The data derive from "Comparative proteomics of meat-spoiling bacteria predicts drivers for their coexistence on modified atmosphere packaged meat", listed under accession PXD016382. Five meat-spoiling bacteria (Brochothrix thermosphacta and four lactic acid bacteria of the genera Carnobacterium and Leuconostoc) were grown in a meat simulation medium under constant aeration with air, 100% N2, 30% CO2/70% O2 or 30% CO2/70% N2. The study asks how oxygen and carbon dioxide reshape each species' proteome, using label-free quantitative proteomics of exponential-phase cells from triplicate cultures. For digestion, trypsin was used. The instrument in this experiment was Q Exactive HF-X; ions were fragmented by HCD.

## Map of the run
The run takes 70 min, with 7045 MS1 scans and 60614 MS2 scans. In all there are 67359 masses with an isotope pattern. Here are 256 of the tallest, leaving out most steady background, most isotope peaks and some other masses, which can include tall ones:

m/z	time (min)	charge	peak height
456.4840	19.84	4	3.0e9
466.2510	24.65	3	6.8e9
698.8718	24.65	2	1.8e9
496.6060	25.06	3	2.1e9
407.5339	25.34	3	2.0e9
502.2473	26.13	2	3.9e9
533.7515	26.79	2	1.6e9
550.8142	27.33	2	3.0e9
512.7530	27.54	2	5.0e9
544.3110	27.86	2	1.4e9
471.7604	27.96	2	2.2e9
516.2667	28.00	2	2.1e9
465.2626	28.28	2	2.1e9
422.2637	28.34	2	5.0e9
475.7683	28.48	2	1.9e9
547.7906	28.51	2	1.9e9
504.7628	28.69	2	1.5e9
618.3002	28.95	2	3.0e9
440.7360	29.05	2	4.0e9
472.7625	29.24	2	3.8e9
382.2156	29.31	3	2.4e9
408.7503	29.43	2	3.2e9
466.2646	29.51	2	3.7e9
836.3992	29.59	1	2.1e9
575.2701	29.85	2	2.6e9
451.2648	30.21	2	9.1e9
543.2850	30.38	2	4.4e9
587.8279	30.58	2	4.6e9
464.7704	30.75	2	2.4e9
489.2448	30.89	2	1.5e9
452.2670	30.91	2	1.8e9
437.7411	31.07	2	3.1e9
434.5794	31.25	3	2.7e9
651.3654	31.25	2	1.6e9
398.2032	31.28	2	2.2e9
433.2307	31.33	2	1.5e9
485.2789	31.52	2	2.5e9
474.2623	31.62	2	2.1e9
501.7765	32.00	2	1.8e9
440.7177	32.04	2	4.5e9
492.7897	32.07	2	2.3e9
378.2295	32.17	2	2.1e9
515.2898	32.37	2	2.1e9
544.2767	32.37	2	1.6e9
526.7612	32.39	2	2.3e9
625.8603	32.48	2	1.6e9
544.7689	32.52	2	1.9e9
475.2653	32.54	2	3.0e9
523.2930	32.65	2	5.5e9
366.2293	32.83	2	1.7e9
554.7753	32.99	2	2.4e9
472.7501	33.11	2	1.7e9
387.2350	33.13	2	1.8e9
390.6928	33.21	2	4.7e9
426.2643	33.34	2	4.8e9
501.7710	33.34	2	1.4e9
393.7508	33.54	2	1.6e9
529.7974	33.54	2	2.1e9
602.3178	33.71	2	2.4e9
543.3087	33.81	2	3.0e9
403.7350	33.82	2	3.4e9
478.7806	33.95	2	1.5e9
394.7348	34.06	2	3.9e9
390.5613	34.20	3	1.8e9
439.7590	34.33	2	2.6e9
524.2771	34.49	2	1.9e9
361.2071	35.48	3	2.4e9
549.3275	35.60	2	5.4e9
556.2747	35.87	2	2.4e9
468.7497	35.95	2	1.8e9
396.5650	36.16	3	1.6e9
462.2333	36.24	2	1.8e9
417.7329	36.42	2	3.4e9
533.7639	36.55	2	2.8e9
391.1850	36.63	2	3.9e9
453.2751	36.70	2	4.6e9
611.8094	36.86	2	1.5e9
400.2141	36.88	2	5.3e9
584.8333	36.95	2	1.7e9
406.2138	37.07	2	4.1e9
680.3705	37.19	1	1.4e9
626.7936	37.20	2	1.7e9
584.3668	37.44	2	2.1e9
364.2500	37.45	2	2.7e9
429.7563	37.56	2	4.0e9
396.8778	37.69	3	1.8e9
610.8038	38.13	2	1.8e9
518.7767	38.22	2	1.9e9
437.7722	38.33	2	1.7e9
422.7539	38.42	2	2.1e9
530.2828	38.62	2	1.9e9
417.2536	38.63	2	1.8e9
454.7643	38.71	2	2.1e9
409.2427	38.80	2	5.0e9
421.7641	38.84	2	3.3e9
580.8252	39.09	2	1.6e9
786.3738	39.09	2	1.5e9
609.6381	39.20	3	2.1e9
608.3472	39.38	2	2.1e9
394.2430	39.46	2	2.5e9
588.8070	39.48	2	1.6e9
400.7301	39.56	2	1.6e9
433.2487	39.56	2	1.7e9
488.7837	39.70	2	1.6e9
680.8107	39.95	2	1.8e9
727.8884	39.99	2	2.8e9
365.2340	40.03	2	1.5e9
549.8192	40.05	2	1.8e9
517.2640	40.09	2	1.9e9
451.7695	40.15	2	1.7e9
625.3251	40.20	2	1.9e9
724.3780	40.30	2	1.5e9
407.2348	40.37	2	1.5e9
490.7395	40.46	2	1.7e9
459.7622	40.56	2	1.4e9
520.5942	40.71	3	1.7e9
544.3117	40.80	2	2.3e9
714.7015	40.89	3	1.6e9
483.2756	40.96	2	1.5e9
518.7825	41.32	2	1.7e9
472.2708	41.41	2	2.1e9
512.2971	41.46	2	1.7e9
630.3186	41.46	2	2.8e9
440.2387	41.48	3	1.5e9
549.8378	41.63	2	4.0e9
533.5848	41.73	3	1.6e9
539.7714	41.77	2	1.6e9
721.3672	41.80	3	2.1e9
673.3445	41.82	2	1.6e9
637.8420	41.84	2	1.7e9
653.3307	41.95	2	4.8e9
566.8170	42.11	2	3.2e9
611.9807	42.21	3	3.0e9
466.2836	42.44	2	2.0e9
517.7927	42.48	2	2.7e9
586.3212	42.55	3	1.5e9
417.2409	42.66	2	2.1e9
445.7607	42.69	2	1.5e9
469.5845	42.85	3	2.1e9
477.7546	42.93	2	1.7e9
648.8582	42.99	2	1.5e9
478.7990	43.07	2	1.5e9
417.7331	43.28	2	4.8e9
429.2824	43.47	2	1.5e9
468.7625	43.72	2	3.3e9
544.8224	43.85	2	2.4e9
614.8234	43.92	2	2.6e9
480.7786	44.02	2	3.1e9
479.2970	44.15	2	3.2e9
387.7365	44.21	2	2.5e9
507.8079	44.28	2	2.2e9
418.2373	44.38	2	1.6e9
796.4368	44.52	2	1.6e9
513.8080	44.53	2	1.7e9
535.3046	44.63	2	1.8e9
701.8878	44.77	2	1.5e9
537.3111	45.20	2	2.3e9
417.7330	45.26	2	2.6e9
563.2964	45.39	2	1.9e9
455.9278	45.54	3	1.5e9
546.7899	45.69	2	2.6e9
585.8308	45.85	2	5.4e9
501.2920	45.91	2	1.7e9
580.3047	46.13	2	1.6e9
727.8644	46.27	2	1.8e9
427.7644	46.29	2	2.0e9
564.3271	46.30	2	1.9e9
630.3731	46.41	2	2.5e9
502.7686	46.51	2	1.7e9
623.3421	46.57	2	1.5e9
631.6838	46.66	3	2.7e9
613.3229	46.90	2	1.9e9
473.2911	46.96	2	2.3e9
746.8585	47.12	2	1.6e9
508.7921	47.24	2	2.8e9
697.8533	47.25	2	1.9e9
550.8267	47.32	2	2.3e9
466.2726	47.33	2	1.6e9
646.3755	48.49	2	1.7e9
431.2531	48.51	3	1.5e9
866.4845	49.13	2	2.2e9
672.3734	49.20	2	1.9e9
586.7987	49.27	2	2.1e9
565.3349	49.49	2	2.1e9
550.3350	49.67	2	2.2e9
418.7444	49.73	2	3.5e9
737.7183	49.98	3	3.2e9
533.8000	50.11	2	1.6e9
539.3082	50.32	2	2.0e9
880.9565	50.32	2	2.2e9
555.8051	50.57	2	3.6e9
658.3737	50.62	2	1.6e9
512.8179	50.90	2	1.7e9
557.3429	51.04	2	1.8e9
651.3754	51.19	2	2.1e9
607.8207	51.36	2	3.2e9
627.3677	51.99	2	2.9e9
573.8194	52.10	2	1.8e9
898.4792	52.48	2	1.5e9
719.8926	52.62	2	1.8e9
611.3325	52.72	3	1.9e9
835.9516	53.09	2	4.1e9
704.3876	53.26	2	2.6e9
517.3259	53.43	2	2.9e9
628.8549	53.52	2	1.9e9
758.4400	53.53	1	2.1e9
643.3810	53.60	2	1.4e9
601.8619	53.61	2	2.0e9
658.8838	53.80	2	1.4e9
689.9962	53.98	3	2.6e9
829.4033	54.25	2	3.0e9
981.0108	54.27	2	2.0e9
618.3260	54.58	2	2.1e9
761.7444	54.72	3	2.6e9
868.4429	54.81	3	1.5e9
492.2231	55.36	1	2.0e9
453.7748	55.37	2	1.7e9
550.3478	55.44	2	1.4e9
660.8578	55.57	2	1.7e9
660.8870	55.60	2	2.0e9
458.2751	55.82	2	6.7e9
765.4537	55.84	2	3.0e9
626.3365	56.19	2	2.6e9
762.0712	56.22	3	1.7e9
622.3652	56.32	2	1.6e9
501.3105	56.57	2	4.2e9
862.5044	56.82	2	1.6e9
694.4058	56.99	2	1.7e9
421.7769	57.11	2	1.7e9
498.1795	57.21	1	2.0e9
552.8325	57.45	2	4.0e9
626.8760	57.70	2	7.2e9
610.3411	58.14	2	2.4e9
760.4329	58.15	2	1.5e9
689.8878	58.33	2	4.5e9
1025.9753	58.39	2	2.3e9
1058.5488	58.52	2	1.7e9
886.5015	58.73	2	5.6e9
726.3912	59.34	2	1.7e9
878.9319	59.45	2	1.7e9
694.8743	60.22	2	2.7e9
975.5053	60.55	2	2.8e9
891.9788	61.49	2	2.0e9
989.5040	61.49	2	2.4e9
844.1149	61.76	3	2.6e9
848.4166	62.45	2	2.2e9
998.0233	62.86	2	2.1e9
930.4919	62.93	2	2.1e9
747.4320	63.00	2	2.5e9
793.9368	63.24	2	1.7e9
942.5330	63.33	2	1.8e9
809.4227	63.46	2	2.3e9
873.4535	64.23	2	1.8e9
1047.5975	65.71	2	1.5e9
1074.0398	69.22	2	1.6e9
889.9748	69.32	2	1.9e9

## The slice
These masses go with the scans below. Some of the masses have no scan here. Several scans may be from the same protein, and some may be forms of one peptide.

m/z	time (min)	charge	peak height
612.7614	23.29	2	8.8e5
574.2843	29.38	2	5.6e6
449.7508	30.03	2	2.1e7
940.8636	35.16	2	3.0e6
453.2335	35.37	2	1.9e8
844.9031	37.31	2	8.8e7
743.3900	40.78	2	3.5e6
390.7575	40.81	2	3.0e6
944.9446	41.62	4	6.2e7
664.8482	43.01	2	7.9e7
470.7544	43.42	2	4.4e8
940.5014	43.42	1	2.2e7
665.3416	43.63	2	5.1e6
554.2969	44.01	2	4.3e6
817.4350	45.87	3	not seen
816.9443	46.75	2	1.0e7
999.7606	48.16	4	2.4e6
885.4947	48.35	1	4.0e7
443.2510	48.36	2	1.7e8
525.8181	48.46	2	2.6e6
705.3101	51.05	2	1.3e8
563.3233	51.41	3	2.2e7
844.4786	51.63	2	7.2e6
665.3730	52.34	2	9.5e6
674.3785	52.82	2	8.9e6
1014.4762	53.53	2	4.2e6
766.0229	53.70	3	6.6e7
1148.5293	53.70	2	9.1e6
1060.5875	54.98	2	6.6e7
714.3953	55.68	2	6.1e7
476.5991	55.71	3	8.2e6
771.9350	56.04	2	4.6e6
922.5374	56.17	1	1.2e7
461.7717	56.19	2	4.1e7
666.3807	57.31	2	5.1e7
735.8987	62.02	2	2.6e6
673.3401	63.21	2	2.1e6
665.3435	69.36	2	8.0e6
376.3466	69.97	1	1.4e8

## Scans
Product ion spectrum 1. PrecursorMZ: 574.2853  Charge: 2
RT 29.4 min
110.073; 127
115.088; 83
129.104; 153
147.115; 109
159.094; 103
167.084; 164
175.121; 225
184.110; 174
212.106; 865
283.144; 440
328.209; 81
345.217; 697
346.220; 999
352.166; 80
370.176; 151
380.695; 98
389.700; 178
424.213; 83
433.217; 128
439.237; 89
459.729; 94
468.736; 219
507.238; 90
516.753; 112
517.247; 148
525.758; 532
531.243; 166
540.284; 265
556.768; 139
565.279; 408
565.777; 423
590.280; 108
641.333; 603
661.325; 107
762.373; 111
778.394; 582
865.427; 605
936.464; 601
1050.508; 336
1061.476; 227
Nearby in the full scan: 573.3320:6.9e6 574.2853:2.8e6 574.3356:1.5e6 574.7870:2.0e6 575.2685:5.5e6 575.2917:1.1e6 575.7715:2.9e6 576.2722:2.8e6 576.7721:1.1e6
Peptide candidates:
1) PNASHTTTYR | 0.99
Protein: Transcriptional repressor (KIJ12_04395, A0A9Q3SXX9)
What each peak is: {"immonium H": 110.07, "y1": 175.12, "a2": 184.11, "b2": 212.11, "b3": 283.14, "b4-H2O": 352.17, "b4": 370.18, "y6-H2O++": 380.70, "y6++": 389.70, "y7-H2O++": 424.21, "y7++": 433.22, "y3": 439.24, "y8-H2O++": 459.73, "y8++": 468.74, "b5": 507.24, "y9-H2O++": 516.75, "y9-NH3++": 517.25, "y9++": 525.76, "y4": 540.28, "precursor-H2O++": 565.28, "precursor-NH3++": 565.78, "b6-H2O": 590.28, "y5": 641.33, "y6": 778.39, "y7": 865.43, "y8": 936.46, "y9": 1050.51}

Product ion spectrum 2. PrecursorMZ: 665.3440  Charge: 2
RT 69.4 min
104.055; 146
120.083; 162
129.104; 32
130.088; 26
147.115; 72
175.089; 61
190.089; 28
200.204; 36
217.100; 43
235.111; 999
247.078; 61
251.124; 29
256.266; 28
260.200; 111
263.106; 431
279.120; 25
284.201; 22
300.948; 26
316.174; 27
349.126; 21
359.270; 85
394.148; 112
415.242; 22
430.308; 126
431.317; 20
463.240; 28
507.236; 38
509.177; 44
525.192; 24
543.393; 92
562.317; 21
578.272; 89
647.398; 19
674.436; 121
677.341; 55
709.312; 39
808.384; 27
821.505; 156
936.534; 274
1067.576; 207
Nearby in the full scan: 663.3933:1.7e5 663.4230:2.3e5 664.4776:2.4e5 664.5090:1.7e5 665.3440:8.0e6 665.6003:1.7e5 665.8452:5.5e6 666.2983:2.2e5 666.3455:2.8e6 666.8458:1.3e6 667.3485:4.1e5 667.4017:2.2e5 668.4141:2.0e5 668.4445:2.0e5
Peptide candidates:
1) DFMDFMIAVLK | 0.99
Protein: Nucleoside hydrolase (KIJ12_03820, A0A9Q3SWL2)
What each peak is: {"immonium M": 104.06, "immonium F": 120.08, "y1-H2O": 129.10, "y1-NH3": 130.09, "y1": 147.12, "a2": 235.11, "int MD": 247.08, "int FM-CO": 251.12, "y2": 260.20, "b2": 263.11, "int FM": 279.12, "int IAV": 284.20, "int MIA": 316.17, "y3": 359.27, "b3": 394.15, "int MIAV": 415.24, "y4": 430.31, "int FMIA": 463.24, "int DFMI": 507.24, "b4": 509.18, "int MDFM": 525.19, "y5": 543.39, "y6": 674.44, "y7": 821.51, "y8": 936.53, "y9": 1067.58}

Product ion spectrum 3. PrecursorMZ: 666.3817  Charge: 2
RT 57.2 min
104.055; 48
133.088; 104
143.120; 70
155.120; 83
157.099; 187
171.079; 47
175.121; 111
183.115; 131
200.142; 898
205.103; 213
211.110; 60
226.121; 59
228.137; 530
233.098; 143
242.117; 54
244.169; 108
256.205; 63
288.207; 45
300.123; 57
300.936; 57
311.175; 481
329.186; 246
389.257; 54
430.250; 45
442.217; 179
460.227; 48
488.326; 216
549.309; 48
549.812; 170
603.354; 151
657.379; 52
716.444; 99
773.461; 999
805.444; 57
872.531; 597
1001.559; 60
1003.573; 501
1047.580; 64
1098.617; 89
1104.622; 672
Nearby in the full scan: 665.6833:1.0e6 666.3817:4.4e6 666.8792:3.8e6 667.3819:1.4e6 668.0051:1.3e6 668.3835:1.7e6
Peptide candidates:
1) NLTMVGLDVTLR | 0.99
Protein: Nucleoside hydrolase (KIJ12_03820, A0A9Q3SWL2)
What each peak is: {"immonium M": 104.06, "int VG": 157.10, "y1": 175.12, "a2": 200.14, "int TM-CO": 205.10, "b2-NH3": 211.11, "b2": 228.14, "int TM": 233.10, "y2": 288.21, "b3-H2O": 311.18, "b3": 329.19, "y3": 389.26, "b4-H2O": 442.22, "b4": 460.23, "y4": 488.33, "y5": 603.35, "precursor-H2O++": 657.38, "y6": 716.44, "y7": 773.46, "y8": 872.53, "y9": 1003.57, "y10": 1104.62}

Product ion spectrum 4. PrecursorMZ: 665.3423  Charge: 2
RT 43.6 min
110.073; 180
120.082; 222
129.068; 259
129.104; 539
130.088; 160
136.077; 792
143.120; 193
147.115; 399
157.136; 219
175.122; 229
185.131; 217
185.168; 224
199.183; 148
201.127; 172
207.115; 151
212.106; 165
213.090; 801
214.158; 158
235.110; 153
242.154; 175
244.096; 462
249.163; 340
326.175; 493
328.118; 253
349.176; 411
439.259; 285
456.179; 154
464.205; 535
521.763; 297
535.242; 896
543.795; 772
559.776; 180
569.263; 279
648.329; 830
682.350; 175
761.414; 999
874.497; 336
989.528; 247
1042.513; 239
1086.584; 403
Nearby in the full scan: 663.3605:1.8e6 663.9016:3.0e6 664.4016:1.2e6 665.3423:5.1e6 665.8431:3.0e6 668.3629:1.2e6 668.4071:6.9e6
Peptide candidates:
1) AGDPDILIAN[Deamidated]SDK | 0.99
Protein: UDP-glucose 4-epimerase (galE, A0A9Q3XTH1)
What each peak is: {"b2": 129.07, "y1-H2O": 129.10, "y1-NH3": 130.09, "y1": 147.12, "int IA-CO": 157.14, "int IA": 185.13, "int DP": 213.09, "b3": 244.10, "int PDI": 326.18, "int DPD": 328.12, "y3": 349.18, "int PDIL": 439.26, "b5": 456.18, "y4": 464.21, "y5": 535.24, "y10++": 543.80, "b6": 569.26, "y6": 648.33, "b7": 682.35, "y7": 761.41, "y8": 874.50, "y9": 989.53, "y10": 1086.58}

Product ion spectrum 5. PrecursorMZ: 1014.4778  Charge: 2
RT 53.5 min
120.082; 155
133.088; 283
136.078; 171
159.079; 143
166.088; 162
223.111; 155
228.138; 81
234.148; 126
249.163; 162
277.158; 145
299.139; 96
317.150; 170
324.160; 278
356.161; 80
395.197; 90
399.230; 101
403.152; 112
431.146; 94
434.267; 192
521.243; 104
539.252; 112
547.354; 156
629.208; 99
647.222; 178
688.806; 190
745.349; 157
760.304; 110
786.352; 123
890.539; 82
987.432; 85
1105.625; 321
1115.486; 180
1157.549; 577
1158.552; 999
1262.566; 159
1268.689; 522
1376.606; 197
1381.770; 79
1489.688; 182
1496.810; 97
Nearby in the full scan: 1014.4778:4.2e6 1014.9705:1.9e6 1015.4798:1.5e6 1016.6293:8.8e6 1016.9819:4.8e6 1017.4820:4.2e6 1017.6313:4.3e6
Peptide candidates:
1) YLADGHESNQFNLGSATGF | 0.99
Protein: UDP-glucose 4-epimerase (galE, A0A9Q3XTH1)
What each peak is: {"immonium F": 120.08, "immonium Y": 136.08, "y1": 166.09, "y2": 223.11, "a2": 249.16, "b2": 277.16, "int GSAT": 317.15, "y3": 324.16, "y4": 395.20, "y6-H2O": 521.24, "y6": 539.25, "b12++": 688.81, "b13++": 745.35, "b7": 786.35, "b9": 987.43, "b10": 1115.49, "b11": 1262.57, "b12": 1376.61, "b13": 1489.69}

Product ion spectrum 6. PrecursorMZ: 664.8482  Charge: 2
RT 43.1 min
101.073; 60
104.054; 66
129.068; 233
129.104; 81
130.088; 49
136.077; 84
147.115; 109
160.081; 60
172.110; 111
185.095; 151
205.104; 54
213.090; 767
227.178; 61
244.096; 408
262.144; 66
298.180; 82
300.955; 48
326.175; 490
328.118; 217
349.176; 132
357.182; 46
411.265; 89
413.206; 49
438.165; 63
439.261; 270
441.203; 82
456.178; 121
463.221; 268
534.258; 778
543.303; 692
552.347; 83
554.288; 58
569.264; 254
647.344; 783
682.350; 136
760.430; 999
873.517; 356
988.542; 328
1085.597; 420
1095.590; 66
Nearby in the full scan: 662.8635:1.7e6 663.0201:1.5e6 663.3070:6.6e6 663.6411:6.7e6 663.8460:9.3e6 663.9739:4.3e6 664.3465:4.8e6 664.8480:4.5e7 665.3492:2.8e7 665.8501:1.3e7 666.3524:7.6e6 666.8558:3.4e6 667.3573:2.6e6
Relative to scan 4, this peptide measures about 0.99 Da lighter. Recurring here: scan 4's b2, b3, b5, b6, b7, y1 and y3. Moved by the same mass: that scan's y4 to 463.22, y5 to 534.26, y6 to 647.34, y7 to 760.43, y8 to 873.52.
Peptide candidates:
1) AGDPDILIANSDK | 0.99
Protein: UDP-glucose 4-epimerase (galE, A0A9Q3XTH1)
What each peak is: {"a2": 101.07, "b2": 129.07, "y1-H2O": 129.10, "y1-NH3": 130.09, "y1": 147.12, "int DP-CO": 185.10, "int DP": 213.09, "int IL": 227.18, "b3": 244.10, "y2": 262.14, "int PDI": 326.18, "int DPD": 328.12, "y3": 349.18, "b5-H2O": 438.17, "int PDIL": 439.26, "int DPDI": 441.20, "b5": 456.18, "y4": 463.22, "y5": 534.26, "y10++": 543.30, "int PDILI": 552.35, "b6": 569.26, "y6": 647.34, "b7": 682.35, "y7": 760.43, "y8": 873.52, "y9": 988.54, "y10": 1085.60}

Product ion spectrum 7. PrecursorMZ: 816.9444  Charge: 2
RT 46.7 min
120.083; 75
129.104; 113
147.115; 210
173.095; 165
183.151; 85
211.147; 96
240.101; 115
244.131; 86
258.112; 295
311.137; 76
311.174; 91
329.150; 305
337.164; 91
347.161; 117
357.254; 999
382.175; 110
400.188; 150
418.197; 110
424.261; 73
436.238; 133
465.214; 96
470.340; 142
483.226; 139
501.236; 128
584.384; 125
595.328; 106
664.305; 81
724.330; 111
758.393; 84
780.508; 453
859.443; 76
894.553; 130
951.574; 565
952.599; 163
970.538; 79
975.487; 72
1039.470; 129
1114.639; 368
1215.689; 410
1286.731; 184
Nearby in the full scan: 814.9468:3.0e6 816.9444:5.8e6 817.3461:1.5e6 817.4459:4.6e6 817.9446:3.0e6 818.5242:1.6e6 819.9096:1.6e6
Peptide candidates:
1) SSTAATYGNPVNIPIK | 0.99
Protein: UDP-glucose 4-epimerase (galE, A0A9Q3XTH1)
What each peak is: {"y1-H2O": 129.10, "y1": 147.12, "int TA": 173.10, "int IP-CO": 183.15, "int IP": 211.15, "int TAA": 244.13, "b3-H2O": 258.11, "int NPV": 311.17, "b4-H2O": 329.15, "b4": 347.16, "y3": 357.25, "b5-H2O": 400.19, "b5": 418.20, "int PVNI": 424.26, "y4": 470.34, "b6-H2O": 501.24, "y5": 584.38, "b7-H2O": 664.31, "y7": 780.51, "y8": 894.55, "y9": 951.57, "y10": 1114.64, "y11": 1215.69, "y12": 1286.73}

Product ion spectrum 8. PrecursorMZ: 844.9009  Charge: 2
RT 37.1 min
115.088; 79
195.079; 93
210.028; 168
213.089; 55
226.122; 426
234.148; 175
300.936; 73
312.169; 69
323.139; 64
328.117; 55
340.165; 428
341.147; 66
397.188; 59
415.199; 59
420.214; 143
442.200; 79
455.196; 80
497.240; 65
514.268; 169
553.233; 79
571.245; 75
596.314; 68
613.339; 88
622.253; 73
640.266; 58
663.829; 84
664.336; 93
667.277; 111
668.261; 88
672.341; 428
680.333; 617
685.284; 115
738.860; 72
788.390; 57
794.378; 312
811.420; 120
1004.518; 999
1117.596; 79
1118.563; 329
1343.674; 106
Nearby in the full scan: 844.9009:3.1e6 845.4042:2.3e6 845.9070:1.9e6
Peptide candidates:
1) ETDPQNPINPYGESK | 0.99
Protein: UDP-glucose 4-epimerase (galE, A0A9Q3XTH1)
What each peak is: {"b2-H2O": 213.09, "int PQ": 226.12, "y2": 234.15, "b3-H2O": 328.12, "int PQN": 340.17, "int DPQ": 341.15, "y4": 420.21, "int TDPQ": 442.20, "int DPQN": 455.20, "b5-H2O": 553.23, "b5": 571.25, "y12-NH3++": 663.83, "y12-NH3++ isotope": 664.34, "b6-H2O": 667.28, "b6-NH3": 668.26, "y12++": 672.34, "y6": 680.33, "b6": 685.28, "y7": 794.38, "y9": 1004.52, "y10": 1118.56, "y12": 1343.67}

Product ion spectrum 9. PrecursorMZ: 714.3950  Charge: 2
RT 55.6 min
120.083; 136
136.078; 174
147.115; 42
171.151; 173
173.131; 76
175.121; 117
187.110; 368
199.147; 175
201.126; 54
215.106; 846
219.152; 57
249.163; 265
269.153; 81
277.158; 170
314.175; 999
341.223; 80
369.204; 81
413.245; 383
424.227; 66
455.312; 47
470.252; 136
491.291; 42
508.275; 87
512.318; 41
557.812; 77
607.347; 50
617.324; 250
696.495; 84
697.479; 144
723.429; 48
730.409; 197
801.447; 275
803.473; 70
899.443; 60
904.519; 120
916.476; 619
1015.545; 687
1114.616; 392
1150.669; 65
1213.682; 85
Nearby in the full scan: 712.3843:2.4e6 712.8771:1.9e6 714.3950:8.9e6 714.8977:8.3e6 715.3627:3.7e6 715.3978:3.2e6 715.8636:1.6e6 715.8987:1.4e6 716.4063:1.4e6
Peptide candidates:
1) DVVVVDALFTGHR | 0.99
Protein: UDP-glucose 4-epimerase (galE, A0A9Q3XTH1)
What each peak is: {"immonium F": 120.08, "int VV-CO": 171.15, "y1": 175.12, "a2": 187.11, "int VV": 199.15, "b2": 215.11, "b3": 314.18, "y3": 369.20, "b4": 413.25, "y4": 470.25, "y9++": 508.28, "b5": 512.32, "y10++": 557.81, "y11++": 607.35, "y5": 617.32, "y6": 730.41, "y7": 801.45, "y8-NH3": 899.44, "y8": 916.48, "y9": 1015.55, "y10": 1114.62, "y11": 1213.68}

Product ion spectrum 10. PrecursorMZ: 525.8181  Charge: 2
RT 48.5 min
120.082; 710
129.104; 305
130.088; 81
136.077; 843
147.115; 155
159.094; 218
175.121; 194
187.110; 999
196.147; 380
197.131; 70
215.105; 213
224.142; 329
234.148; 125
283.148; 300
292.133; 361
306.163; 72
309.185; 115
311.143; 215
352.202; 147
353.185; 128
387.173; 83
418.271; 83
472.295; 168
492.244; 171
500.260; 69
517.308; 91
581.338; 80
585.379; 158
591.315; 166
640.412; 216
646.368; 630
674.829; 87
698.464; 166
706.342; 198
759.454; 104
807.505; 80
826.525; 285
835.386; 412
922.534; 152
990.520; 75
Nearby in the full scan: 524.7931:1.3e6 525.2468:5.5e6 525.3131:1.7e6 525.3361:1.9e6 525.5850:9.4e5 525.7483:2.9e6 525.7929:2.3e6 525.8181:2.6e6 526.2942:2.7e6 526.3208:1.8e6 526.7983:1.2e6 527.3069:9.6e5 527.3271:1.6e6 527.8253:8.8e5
Peptide candidates:
1) KDLLAYLSK | 0.99
Protein: Transcriptional repressor (KIJ12_04395, A0A9Q3SXX9)
What each peak is: {"y1-H2O": 129.10, "y1-NH3": 130.09, "immonium Y": 136.08, "y1": 147.12, "y2": 234.15, "precursor-NH3++": 517.31, "y5": 581.34, "y7": 807.51, "y8": 922.53}
Probably mixed in: DVEDVWMR (2+, m/z 525.25): y1 175.12, b2 215.11, y2 306.16, y3 492.24, y4 591.32, y5 706.34, y6 835.39

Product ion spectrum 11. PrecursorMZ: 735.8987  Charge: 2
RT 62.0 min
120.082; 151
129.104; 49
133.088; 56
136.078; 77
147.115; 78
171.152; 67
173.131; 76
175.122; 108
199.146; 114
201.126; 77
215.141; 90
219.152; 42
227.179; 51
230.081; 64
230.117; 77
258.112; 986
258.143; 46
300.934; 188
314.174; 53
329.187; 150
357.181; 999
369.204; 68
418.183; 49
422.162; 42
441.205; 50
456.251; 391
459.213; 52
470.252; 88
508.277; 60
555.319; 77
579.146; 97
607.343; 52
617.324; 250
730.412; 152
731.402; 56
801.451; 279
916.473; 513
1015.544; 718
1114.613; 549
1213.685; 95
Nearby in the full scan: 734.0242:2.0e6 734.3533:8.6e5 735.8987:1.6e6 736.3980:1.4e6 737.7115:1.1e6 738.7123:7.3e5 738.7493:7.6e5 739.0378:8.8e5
Compared with scan 9, this peptide measures about 43.01 Da heavier. Recurring here: scan 9's y6, y7, y8, y9, y9++, y10, y11 and y11++. Moved by the same mass: that scan's b2 to 258.11, b3 to 357.18, b4 to 456.25, b5 to 555.32.
Peptide candidates:
1) [Carbamyl]-DVVVVDALFTGHR | 0.85
Protein: UDP-glucose 4-epimerase (galE, A0A9Q3XTH1)
What each peak is: {"immonium F": 120.08, "int VV-CO": 171.15, "y1": 175.12, "int VV": 199.15, "a2": 230.12, "b2": 258.11, "int VVD": 314.17, "a3": 329.19, "b3": 357.18, "y3": 369.20, "b4": 456.25, "y4": 470.25, "y9++": 508.28, "b5": 555.32, "y11++": 607.34, "y5": 617.32, "y6": 730.41, "y7": 801.45, "y8": 916.47, "y9": 1015.54, "y10": 1114.61, "y11": 1213.69}

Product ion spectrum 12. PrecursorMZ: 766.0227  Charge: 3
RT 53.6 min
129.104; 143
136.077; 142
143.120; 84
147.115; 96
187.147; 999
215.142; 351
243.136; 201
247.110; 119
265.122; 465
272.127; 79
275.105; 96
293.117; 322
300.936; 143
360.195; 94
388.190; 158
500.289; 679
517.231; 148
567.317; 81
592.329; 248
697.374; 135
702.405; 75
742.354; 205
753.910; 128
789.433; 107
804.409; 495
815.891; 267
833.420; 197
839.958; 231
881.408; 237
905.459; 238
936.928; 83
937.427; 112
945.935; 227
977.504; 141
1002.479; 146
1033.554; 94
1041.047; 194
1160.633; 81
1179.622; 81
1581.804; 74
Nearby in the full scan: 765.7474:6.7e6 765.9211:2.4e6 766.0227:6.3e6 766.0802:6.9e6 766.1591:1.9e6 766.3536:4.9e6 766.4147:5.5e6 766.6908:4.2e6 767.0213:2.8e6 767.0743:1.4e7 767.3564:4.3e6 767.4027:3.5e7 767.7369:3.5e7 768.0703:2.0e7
Peptide candidates:
1) EYIEMFGDDYKTPDGFNVR | 0.99
Protein: UDP-glucose 4-epimerase (galE, A0A9Q3XTH1)
What each peak is: {"immonium Y": 136.08, "int IE-CO": 215.14, "int IE": 243.14, "a2": 265.12, "b2-H2O": 275.11, "b2": 293.12, "b3-H2O": 388.19, "b4-H2O": 517.23, "y5": 592.33, "y13++": 742.35, "y7": 804.41, "y14++": 815.89, "y15++": 881.41, "y8": 905.46, "y16-H2O++": 936.93, "y16-NH3++": 937.43, "y16++": 945.94, "y17++": 1002.48, "y9": 1033.55}

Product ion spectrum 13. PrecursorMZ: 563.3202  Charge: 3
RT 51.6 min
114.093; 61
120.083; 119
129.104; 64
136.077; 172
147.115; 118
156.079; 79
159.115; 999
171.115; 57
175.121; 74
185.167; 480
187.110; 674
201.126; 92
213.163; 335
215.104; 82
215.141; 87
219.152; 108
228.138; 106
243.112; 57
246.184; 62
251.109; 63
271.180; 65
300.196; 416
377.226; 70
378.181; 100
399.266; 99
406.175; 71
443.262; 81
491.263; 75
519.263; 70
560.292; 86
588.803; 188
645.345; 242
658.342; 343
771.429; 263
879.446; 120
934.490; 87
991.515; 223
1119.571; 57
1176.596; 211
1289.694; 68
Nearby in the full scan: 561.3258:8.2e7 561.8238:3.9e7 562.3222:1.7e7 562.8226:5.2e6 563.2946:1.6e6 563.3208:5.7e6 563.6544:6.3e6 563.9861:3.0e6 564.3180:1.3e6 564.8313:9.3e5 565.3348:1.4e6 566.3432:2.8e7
Peptide candidates:
1) SVLVLGGAGYIGSHMVK | 0.99
Protein: UDP-glucose 4-epimerase (galE, A0A9Q3XTH1)
What each peak is: {"y1-H2O": 129.10, "immonium Y": 136.08, "y1": 147.12, "a2": 159.12, "int LG": 171.12, "int VL-CO": 185.17, "b2": 187.11, "int VL": 213.16, "int LGG": 228.14, "int GGAG": 243.11, "y2": 246.18, "b3": 300.20, "y3": 377.23, "b4": 399.27, "y11++": 560.29, "y12++": 588.80, "y13++": 645.35, "y6": 658.34, "y7": 771.43, "y8": 934.49, "y9": 991.52, "y11": 1119.57, "y12": 1176.60, "y13": 1289.69}

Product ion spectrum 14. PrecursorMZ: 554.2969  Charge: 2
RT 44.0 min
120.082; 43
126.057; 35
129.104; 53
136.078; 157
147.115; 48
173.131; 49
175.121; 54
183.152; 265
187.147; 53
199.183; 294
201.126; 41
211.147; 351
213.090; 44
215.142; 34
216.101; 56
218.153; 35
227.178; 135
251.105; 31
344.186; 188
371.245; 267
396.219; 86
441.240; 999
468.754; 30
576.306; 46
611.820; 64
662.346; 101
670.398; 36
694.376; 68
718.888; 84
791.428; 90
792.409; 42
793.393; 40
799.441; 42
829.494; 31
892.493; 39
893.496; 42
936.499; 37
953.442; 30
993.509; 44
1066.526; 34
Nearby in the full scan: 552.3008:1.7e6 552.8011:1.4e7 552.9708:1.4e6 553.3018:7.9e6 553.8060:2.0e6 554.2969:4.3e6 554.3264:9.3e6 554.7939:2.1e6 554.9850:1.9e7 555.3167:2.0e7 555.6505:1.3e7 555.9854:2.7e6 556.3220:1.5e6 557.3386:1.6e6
Peptide candidates:
1) YDNVQDIIK | 0.60
Protein: UDP-glucose 4-epimerase (galE, A0A9Q3XTH1), if the peptide is right
What each peak is: {"immonium Y": 136.08, "y1": 147.12, "a2": 251.11}

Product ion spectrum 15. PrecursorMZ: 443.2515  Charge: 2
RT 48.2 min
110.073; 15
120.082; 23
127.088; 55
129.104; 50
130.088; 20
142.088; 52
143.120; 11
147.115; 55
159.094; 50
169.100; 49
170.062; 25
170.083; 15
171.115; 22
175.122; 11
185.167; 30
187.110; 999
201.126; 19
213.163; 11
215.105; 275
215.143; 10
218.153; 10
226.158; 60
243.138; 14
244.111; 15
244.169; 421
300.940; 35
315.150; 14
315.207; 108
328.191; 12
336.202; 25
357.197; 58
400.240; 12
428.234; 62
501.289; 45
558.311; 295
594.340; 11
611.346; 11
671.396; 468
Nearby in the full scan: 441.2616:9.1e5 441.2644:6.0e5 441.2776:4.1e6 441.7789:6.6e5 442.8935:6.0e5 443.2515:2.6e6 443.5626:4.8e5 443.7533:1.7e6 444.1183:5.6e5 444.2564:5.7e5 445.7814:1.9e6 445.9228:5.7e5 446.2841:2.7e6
Peptide candidates:
1) DVLGWAPK | 0.99
Protein: UDP-glucose 4-epimerase (galE, A0A9Q3XTH1)
What each peak is: {"y1-H2O": 129.10, "y1-NH3": 130.09, "int LG-CO": 143.12, "y1": 147.12, "immonium W": 159.09, "int AP": 169.10, "int LG": 171.12, "int VL-CO": 185.17, "a2": 187.11, "int VL": 213.16, "b2": 215.11, "y2-H2O": 226.16, "int GW": 244.11, "y2": 244.17, "int GWA": 315.15, "y3": 315.21, "b3": 328.19, "y6++": 336.20, "int LGW": 357.20, "int LGWA": 428.23, "y4": 501.29, "y5": 558.31, "y6": 671.40}

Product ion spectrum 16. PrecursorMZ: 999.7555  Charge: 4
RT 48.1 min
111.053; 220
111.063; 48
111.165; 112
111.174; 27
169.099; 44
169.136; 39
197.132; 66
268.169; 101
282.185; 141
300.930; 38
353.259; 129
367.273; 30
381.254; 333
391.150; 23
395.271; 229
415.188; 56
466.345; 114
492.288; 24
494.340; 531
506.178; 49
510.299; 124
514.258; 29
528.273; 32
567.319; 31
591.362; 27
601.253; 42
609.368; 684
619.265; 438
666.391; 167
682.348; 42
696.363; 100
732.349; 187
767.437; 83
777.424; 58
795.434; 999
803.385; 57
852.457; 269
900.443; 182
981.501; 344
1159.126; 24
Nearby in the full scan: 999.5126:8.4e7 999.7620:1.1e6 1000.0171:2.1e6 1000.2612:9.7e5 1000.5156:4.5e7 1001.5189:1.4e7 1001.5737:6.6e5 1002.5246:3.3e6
Peptide candidates: no peptide assigned

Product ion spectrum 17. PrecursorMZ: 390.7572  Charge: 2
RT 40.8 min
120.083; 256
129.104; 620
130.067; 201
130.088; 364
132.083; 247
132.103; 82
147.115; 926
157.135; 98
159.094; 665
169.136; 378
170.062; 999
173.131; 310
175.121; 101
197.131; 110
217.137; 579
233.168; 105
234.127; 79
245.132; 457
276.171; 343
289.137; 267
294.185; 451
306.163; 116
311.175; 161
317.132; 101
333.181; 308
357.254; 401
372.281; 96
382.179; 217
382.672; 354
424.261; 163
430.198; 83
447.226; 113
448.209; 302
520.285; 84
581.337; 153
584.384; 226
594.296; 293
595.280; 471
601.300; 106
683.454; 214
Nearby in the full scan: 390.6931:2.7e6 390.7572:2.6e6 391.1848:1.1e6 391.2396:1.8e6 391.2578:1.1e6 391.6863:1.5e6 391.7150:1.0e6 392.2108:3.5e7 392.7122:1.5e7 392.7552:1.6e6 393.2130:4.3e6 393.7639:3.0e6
Relative to scan 7, the neutral mass is about 852.37 Da lighter. The peaks in common include that scan's y1, y3 and y5.
Peptide candidates:
1) PVNIPIK | 0.98
Protein: UDP-glucose 4-epimerase (galE, A0A9Q3XTH1)
What each peak is: {"y1-H2O": 129.10, "y1-NH3": 130.09, "y1": 147.12, "a2": 169.14, "b2": 197.13, "b3": 311.18, "y3": 357.25, "b4": 424.26, "y5": 584.38, "y6": 683.45}

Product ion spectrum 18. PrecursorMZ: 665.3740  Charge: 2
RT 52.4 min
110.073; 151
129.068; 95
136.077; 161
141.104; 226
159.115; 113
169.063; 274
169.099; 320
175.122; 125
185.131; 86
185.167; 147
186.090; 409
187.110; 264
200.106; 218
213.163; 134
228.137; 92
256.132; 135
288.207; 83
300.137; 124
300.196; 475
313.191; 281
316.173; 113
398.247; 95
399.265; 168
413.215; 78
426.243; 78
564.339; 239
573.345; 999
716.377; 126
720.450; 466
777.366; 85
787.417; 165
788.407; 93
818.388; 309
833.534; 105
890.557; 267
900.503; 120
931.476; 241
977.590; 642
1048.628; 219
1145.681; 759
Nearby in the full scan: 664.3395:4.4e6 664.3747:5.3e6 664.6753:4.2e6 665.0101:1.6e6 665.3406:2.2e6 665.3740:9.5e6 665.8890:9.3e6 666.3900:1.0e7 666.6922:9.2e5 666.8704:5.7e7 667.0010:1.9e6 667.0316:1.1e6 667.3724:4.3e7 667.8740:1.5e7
Relative to scan 13, this peptide measures about 358.21 Da lighter. Recurring here: that scan's b2, b3 and b4. Moved by the same mass: scan 13's y6 to 300.14 (y3 here), y7 to 413.22 (y4 here), y12 to 818.39 (y9 here), y13 to 931.48 (y10 here).
Peptide candidates:
1) SVLVLGGAGYIGSH | 0.85
Protein: UDP-glucose 4-epimerase (galE, A0A9Q3XTH1)
What each peak is: {"immonium H": 110.07, "immonium Y": 136.08, "a2": 159.12, "b2-H2O": 169.10, "int GGA": 186.09, "b2": 187.11, "int LGG": 228.14, "y3": 300.14, "b3": 300.20, "b4": 399.27, "y4": 413.22, "y9": 818.39, "y10": 931.48}

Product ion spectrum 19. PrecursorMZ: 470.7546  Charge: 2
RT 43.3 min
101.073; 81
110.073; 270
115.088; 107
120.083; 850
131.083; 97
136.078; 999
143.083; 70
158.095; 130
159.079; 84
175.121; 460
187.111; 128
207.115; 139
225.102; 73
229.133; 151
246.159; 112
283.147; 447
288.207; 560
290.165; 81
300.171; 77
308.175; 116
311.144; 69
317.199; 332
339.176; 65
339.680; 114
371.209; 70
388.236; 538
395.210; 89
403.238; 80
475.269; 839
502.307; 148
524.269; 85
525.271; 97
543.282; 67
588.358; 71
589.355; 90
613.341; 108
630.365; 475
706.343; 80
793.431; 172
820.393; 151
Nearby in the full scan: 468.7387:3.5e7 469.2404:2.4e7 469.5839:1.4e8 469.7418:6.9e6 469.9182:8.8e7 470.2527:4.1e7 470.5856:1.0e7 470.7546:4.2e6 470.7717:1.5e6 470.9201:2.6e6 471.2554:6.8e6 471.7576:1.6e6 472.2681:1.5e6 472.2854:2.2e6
Peptide candidates:
1) FYQVDIR | 0.99
Protein: UDP-glucose 4-epimerase (galE, A0A9Q3XTH1)
What each peak is: {"immonium Q": 101.07, "immonium F": 120.08, "immonium Y": 136.08, "y1-NH3": 158.10, "y1": 175.12, "a2": 283.15, "y2": 288.21, "b2": 311.14, "y3": 403.24, "y4": 502.31, "y5-NH3": 613.34, "y5": 630.37, "y6": 793.43}
Probably mixed in: GIHSFYNLSAAAR (3+, m/z 469.58): y2 246.16, b3 308.18, y3 317.20, y4 388.24, b4 395.21, y5 475.27, y6 588.36

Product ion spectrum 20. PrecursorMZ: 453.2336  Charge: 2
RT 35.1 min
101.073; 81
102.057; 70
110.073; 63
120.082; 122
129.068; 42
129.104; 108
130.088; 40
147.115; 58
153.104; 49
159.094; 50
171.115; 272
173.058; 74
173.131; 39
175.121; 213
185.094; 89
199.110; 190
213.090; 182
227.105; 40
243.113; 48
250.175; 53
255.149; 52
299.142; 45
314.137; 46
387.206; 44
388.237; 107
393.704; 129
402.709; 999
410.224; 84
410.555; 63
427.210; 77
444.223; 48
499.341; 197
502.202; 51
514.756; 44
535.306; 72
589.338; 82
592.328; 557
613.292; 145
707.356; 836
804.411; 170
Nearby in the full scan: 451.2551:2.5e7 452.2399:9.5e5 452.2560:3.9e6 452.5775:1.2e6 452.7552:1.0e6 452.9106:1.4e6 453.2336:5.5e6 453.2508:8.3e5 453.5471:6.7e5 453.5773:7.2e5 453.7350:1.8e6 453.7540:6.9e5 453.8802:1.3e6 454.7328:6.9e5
Peptide candidates:
1) TPDGFNVR | 0.99
Protein: UDP-glucose 4-epimerase (galE, A0A9Q3XTH1)
What each peak is: {"immonium F": 120.08, "a2": 171.12, "int DG": 173.06, "y1": 175.12, "int PD-CO": 185.09, "b2": 199.11, "int PD": 213.09, "b3": 314.14, "y3": 388.24, "y7-H2O++": 393.70, "y7++": 402.71, "precursor-H2O++": 444.22, "y4": 535.31, "y5": 592.33, "y6": 707.36, "y7": 804.41}

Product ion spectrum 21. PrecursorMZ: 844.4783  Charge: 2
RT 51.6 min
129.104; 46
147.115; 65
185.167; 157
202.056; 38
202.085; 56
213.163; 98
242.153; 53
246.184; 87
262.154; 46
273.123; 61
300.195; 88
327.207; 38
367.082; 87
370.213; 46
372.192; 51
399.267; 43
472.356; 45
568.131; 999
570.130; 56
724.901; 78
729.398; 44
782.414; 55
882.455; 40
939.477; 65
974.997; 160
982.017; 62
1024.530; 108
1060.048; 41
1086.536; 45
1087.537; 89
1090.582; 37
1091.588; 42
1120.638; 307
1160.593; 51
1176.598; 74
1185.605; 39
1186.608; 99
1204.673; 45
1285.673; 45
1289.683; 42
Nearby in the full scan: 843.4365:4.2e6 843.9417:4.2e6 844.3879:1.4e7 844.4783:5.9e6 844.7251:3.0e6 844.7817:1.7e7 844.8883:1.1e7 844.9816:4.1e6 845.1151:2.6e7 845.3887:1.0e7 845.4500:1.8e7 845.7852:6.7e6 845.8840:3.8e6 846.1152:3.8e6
Same neutral mass as scan 13, at another charge and at about the same time. The peaks in common include scan 13's b3, b4, y1, y2, y12 and y13.
Peptide candidates:
1) SVLVLGGAGYIGSHMVK | 0.90
Protein: UDP-glucose 4-epimerase (galE, A0A9Q3XTH1)
What each peak is: {"y1-H2O": 129.10, "y1": 147.12, "y2": 246.18, "b3": 300.20, "b4": 399.27, "y12": 1176.60, "y13": 1289.68}

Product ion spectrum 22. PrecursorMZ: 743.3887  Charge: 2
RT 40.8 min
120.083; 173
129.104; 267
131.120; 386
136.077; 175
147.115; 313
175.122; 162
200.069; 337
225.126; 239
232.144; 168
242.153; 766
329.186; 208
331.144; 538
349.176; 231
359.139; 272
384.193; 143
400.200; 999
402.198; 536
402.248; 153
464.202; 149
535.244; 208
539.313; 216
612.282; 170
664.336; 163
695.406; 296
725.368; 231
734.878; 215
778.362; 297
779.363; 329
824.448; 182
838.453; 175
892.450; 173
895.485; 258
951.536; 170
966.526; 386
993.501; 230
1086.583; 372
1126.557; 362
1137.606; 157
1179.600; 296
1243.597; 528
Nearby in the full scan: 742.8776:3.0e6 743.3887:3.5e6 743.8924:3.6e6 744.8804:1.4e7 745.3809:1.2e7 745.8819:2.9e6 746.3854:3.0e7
Relative to scan 4, the neutral mass is about 156.09 Da heavier. Shared peaks include scan 4's y1, y3, y4, y5 and y10. Moved by the same mass: scan 4's b3 to 400.20 (b4 here), b5 to 612.28 (b6 here), b6 to 725.37 (b7 here), b7 to 838.45 (b8 here).
Peptide candidates:
1) RAGDPDILIAN[Deamidated]SDK | 0.99
Protein: UDP-glucose 4-epimerase (galE, A0A9Q3XTH1)
What each peak is: {"y1-H2O": 129.10, "y1": 147.12, "y3": 349.18, "b4": 400.20, "y4": 464.20, "y5": 535.24, "b6": 612.28, "b7": 725.37, "precursor-NH3++": 734.88, "b8": 838.45, "b9": 951.54, "y10": 1086.58, "b11": 1137.61}

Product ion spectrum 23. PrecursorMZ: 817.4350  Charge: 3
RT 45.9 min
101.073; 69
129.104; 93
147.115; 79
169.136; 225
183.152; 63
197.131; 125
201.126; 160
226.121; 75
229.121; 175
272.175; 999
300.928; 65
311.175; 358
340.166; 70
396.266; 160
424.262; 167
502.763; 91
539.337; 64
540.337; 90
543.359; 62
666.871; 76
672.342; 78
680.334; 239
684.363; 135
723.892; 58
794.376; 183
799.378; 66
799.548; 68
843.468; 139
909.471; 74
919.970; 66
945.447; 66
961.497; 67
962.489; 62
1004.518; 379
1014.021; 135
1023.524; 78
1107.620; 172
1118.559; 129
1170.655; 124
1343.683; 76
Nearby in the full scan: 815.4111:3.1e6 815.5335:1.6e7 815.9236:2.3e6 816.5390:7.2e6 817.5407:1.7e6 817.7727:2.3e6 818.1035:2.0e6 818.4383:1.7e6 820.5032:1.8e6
Relative to scan 8, the neutral mass is about 761.50 Da heavier. Recurring here: scan 8's y6, y7, y9, y10, y12 and y12++.
Peptide candidates:
1) PVNIPIKETDPQNPINPYGESK | 0.90
Protein: UDP-glucose 4-epimerase (galE, A0A9Q3XTH1)
What each peak is: {"immonium Q": 101.07, "y1-H2O": 129.10, "y1": 147.12, "a2": 169.14, "b2": 197.13, "int PQ": 226.12, "b3": 311.18, "int PQN": 340.17, "a4": 396.27, "b4": 424.26, "y9++": 502.76, "b12++": 666.87, "y12++": 672.34, "y6": 680.33, "int PIKETD": 684.36, "b13++": 723.89, "y7": 794.38, "y9": 1004.52, "y18++": 1014.02, "b10": 1107.62, "y10": 1118.56, "y12": 1343.68}

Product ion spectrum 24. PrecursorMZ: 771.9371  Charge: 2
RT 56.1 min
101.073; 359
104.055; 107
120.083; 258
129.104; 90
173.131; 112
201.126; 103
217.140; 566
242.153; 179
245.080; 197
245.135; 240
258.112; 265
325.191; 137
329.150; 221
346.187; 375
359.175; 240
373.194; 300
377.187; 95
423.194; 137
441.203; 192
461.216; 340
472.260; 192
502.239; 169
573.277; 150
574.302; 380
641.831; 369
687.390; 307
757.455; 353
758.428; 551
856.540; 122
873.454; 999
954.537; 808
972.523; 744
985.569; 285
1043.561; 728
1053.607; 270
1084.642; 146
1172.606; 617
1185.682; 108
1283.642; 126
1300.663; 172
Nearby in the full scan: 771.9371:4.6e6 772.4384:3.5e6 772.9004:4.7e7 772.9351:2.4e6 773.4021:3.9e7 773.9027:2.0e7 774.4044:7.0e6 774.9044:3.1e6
Peptide candidates:
1) AAFSIVPESVANPLK | 0.70
Protein: UDP-glucose 4-epimerase (galE, A0A9Q3XTH1), if the peptide is right
What each peak is: {"immonium F": 120.08, "y1-H2O": 129.10, "b4-H2O": 359.18, "b4": 377.19, "b5-H2O": 472.26, "y9": 954.54, "y10": 1053.61, "b13": 1283.64}

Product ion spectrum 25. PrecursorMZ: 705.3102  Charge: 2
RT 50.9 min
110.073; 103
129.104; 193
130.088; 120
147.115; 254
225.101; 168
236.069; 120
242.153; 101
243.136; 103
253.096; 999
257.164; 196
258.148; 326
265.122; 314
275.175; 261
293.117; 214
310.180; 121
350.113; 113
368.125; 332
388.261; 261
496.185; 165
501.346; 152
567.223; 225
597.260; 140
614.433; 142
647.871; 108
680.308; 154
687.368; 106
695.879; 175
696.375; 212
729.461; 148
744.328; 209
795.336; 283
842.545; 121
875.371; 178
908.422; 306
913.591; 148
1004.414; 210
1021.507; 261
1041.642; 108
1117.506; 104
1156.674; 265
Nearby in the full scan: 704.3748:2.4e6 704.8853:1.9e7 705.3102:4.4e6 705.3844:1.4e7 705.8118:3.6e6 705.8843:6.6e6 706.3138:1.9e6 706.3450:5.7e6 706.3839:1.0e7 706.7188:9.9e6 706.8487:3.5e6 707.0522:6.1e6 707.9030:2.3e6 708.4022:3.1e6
Peptide candidates:
1) EYIEMFGDDYK | 0.99
Protein: UDP-glucose 4-epimerase (galE, A0A9Q3XTH1)
What each peak is: {"y1-H2O": 129.10, "y1-NH3": 130.09, "y1": 147.12, "a2": 265.12, "b2": 293.12, "y2": 310.18, "y5": 597.26, "y6": 744.33, "y7": 875.37, "y8": 1004.41, "y9": 1117.51}
Probably mixed in: DHDQAIDILLQK (2+, m/z 704.89): b2 253.10, y2 275.18, b3 368.13, y3 388.26, b4 496.19, y4 501.35, b5 567.22, y5 614.43, b6 680.31, y6 729.46, b7 795.34, y7 842.55, b8 908.42, b9 1021.51, y9 1041.64, y10 1156.67

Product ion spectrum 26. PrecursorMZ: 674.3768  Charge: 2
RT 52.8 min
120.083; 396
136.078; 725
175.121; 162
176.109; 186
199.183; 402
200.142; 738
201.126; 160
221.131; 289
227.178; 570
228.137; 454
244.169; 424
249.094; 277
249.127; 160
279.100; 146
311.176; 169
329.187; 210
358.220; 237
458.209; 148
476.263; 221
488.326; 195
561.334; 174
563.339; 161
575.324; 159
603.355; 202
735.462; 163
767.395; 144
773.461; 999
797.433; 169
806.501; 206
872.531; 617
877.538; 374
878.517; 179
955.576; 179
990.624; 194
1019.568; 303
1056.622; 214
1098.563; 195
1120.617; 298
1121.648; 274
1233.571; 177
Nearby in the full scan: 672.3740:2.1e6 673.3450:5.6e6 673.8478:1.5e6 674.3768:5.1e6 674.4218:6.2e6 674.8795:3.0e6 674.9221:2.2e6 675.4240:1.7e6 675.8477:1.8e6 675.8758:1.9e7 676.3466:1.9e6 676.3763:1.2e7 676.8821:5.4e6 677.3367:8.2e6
Against scan 3, this peptide measures about 15.99 Da heavier. Recurring here: that scan's b2, b3, y1, y4, y5, y7 and y8. Shifted by that mass: that scan's y9 to 1019.57, y10 to 1120.62.
Peptide candidates:
1) NLTM[Oxidation]VGLDVTLR | 0.99
Protein: Nucleoside hydrolase (KIJ12_03820, A0A9Q3SWL2)
What each peak is: {"y1": 175.12, "a2": 200.14, "b2": 228.14, "b3-H2O": 311.18, "b3": 329.19, "b4-H2O": 458.21, "y4": 488.33, "y5": 603.36, "y7": 773.46, "y8": 872.53, "y9": 1019.57, "y10-CH4SO": 1056.62, "y10": 1120.62}
Probably mixed in: LLMLAAGHILAPK (2+, m/z 674.42): b2 227.18, y2 244.17, b3 358.22, y7 735.46, y8 806.50, y9 877.54, y10 990.62

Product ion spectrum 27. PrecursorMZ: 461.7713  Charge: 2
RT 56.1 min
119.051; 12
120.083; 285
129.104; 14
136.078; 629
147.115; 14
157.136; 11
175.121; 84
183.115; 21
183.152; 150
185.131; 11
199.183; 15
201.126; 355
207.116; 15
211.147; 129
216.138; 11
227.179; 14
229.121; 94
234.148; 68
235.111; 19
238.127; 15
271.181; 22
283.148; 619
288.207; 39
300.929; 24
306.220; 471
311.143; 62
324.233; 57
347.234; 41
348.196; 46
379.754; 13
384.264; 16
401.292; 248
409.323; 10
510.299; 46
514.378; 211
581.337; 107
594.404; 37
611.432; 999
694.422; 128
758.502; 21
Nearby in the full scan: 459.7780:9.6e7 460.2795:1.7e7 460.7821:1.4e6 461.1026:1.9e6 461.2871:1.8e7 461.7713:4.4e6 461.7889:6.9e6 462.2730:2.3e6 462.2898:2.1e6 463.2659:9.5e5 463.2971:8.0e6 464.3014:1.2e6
Compared with scan 10, this peptide measures about 128.09 Da lighter. Shared peaks include scan 10's y1, y2 and y5.
Peptide candidates:
1) DLLAYLSK | 0.99
Protein: Transcriptional repressor (KIJ12_04395, A0A9Q3SXX9)
What each peak is: {"y1-H2O": 129.10, "immonium Y": 136.08, "y1": 147.12, "a2": 201.13, "y2-H2O": 216.14, "b2": 229.12, "y2": 234.15, "y3": 347.23, "int LAY": 348.20, "y4": 510.30, "y5": 581.34, "y6": 694.42}

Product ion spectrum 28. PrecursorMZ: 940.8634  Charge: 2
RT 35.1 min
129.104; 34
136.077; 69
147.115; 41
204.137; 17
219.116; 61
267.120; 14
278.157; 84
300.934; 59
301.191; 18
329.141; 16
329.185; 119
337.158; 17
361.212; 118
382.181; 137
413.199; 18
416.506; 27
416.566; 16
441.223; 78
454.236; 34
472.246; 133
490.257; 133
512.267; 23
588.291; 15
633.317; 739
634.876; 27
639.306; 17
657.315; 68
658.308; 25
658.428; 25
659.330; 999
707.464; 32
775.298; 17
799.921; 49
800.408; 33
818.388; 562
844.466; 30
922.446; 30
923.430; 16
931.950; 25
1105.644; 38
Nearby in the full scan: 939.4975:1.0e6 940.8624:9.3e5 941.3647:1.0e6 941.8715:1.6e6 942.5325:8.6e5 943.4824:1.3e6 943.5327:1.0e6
Peptide candidates: not identified

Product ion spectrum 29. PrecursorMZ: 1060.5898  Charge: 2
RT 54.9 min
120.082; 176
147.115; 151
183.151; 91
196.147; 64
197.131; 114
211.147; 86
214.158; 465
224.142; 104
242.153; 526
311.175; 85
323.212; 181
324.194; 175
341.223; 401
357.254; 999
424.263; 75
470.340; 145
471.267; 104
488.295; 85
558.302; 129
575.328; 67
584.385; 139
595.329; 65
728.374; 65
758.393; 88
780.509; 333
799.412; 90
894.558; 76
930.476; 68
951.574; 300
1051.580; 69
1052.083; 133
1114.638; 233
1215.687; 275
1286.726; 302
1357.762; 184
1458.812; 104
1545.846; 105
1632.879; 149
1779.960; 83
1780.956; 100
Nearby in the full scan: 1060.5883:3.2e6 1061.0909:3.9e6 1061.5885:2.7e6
Relative to scan 7, the neutral mass is about 487.29 Da heavier. The peaks in common include that scan's y4, y5, y7, y8, y9, y10, y11 and y12.
Peptide candidates:
1) QIVFSSTAATYGNPVNIPIK | 0.99
Protein: UDP-glucose 4-epimerase (galE, A0A9Q3XTH1)
What each peak is: {"immonium F": 120.08, "y1": 147.12, "int IP-CO": 183.15, "int PV": 197.13, "int IP": 211.15, "a2": 214.16, "b2-H2O": 224.14, "b2": 242.15, "int NPV": 311.18, "b3-H2O": 323.21, "b3-NH3": 324.19, "b3": 341.22, "y3": 357.25, "int PVNI": 424.26, "y4": 470.34, "b4-NH3": 471.27, "b4": 488.30, "b5-NH3": 558.30, "b5": 575.33, "y5": 584.39, "y7": 780.51, "y8": 894.56, "y9": 951.57, "precursor-H2O++": 1051.58, "precursor-NH3++": 1052.08, "y10": 1114.64, "y11": 1215.69, "y12": 1286.73, "y13": 1357.76, "y14": 1458.81, "y15": 1545.85, "y16": 1632.88, "y17": 1779.96, "y17 isotope": 1780.96}

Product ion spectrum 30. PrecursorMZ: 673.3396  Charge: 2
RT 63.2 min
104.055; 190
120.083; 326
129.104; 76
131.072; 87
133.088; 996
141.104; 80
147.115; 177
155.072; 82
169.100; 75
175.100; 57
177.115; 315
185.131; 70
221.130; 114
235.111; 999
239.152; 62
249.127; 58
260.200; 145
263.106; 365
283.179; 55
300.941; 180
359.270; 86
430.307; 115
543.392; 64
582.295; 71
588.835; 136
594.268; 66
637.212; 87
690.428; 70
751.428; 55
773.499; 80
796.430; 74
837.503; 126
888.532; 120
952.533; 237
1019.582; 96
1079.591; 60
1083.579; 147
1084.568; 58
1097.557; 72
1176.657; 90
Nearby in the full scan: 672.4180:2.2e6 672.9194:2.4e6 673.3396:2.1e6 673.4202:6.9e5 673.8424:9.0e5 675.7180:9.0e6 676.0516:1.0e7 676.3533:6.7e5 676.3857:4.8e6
Compared with scan 2, this peptide measures about 15.99 Da heavier. The peaks in common include that scan's b2, y1, y2, y3, y4 and y5. Moved by the same mass: that scan's y6 to 690.43, y7 to 837.50, y8 to 952.53, y9 to 1083.58.
Peptide candidates:
1) DFMDFM[Oxidation]IAVLK | 0.99
Protein: Nucleoside hydrolase (KIJ12_03820, A0A9Q3SWL2)
What each peak is: {"immonium M": 104.06, "immonium F": 120.08, "y1-H2O": 129.10, "y1": 147.12, "int IA": 185.13, "a2": 235.11, "y2": 260.20, "b2": 263.11, "y3": 359.27, "y4": 430.31, "y5": 543.39, "y6": 690.43, "y7-CH4SO": 773.50, "y7": 837.50, "y8-CH4SO": 888.53, "y8": 952.53, "y9": 1083.58}

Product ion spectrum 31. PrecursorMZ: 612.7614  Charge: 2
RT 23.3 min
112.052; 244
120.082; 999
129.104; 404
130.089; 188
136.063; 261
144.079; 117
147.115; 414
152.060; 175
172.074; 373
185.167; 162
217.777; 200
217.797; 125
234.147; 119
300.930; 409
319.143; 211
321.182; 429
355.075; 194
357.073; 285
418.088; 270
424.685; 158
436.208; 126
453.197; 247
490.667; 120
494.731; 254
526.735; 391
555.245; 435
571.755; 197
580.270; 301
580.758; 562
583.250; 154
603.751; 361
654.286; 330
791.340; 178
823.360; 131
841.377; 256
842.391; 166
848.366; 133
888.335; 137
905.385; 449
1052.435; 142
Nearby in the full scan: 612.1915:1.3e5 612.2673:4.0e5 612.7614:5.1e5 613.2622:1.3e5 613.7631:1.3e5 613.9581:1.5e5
Peptide candidates: none found

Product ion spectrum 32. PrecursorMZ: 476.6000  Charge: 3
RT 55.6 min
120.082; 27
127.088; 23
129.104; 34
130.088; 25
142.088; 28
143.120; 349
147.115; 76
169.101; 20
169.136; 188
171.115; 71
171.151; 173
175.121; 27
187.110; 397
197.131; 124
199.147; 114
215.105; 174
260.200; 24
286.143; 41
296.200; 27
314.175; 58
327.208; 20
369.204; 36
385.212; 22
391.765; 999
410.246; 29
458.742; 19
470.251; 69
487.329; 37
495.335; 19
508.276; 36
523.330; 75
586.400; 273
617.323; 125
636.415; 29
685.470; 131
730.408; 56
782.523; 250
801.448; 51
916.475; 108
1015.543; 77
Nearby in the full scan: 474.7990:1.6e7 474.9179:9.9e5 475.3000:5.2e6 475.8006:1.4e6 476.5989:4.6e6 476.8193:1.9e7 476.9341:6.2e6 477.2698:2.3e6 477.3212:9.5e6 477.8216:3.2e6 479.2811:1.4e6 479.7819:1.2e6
The same neutral mass as scan 9, at another charge and at about the same time. Recurring here: that scan's y3, y4, y5, y6, y7, y8, y9 and y9++.
Peptide candidates:
1) DVVVVDALFTGHR | 0.99
Protein: UDP-glucose 4-epimerase (galE, A0A9Q3XTH1)
What each peak is: {"immonium F": 120.08, "y1": 175.12, "a2": 187.11, "b2": 215.11, "int VDA": 286.14, "b3": 314.18, "y3": 369.20, "int VVDA": 385.21, "y8++": 458.74, "y4": 470.25, "y9++": 508.28, "y5": 617.32, "y6": 730.41, "y7": 801.45, "y8": 916.48, "y9": 1015.54}

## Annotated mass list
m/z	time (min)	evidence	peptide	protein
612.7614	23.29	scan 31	unknown	-
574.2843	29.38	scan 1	PNASHTTTYR	Transcriptional repressor (A0A9Q3SXX9)
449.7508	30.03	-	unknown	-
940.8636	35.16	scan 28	unknown	-
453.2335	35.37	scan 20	TPDGFNVR	galE
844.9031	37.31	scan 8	ETDPQNPINPYGESK	galE
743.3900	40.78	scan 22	RAGDPDILIAN[Deamidated]SDK	galE
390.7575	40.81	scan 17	PVNIPIK	galE
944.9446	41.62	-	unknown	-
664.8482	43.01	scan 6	AGDPDILIANSDK	galE
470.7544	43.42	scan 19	FYQVDIR	galE
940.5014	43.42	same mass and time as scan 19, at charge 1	FYQVDIR	galE
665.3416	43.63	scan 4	AGDPDILIAN[Deamidated]SDK	galE
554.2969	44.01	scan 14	YDNVQDIIK (uncertain)	galE, if the peptide is right
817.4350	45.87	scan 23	PVNIPIKETDPQNPINPYGESK	galE
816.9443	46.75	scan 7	SSTAATYGNPVNIPIK	galE
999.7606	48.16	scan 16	unknown	-
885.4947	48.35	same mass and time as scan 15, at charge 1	DVLGWAPK	galE
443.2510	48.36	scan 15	DVLGWAPK	galE
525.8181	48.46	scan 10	KDLLAYLSK	Transcriptional repressor (A0A9Q3SXX9)
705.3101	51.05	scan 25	EYIEMFGDDYK	galE
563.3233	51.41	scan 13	SVLVLGGAGYIGSHMVK	galE
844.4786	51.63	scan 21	SVLVLGGAGYIGSHMVK	galE
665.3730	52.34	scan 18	SVLVLGGAGYIGSH	galE
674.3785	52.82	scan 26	NLTM[Oxidation]VGLDVTLR	Nucleoside hydrolase (A0A9Q3SWL2)
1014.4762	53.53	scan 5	YLADGHESNQFNLGSATGF	galE
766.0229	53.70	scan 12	EYIEMFGDDYKTPDGFNVR	galE
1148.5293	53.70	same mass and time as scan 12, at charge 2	EYIEMFGDDYKTPDGFNVR	galE
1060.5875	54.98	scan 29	QIVFSSTAATYGNPVNIPIK	galE
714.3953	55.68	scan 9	DVVVVDALFTGHR	galE
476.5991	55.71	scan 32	DVVVVDALFTGHR	galE
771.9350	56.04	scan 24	AAFSIVPESVANPLK (uncertain)	galE, if the peptide is right
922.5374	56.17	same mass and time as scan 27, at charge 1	DLLAYLSK	Transcriptional repressor (A0A9Q3SXX9)
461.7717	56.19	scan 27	DLLAYLSK	Transcriptional repressor (A0A9Q3SXX9)
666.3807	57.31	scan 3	NLTMVGLDVTLR	Nucleoside hydrolase (A0A9Q3SWL2)
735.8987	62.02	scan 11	[Carbamyl]-DVVVVDALFTGHR	galE
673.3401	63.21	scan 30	DFMDFM[Oxidation]IAVLK	Nucleoside hydrolase (A0A9Q3SWL2)
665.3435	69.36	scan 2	DFMDFMIAVLK	Nucleoside hydrolase (A0A9Q3SWL2)
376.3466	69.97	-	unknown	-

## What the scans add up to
- Scans 1, 10 and 27: 3 peptides of Transcriptional repressor (KIJ12_04395, A0A9Q3SXX9). These scans cover residues 33-41 and 61-70 of its 154 residues.
- Scans 2, 3, 26 and 30: 2 peptides of Nucleoside hydrolase (KIJ12_03820, A0A9Q3SWL2). These scans cover residues 189-200 and 308-318 of its 319 residues.
- Scans 4, 5, 6, 7, 8, 9, 11, 12, 13, 15, 17, 18, 19, 20, 21, 22, 23, 25, 29 and 32: 16 peptides of UDP-glucose 4-epimerase (galE, A0A9Q3XTH1). These scans cover residues 2-18, 26-38, 47-53, 111-145, 203-221, 239-257, 282-295 and 298-305 of its 330 residues. Scans 14 and 24 may belong here too.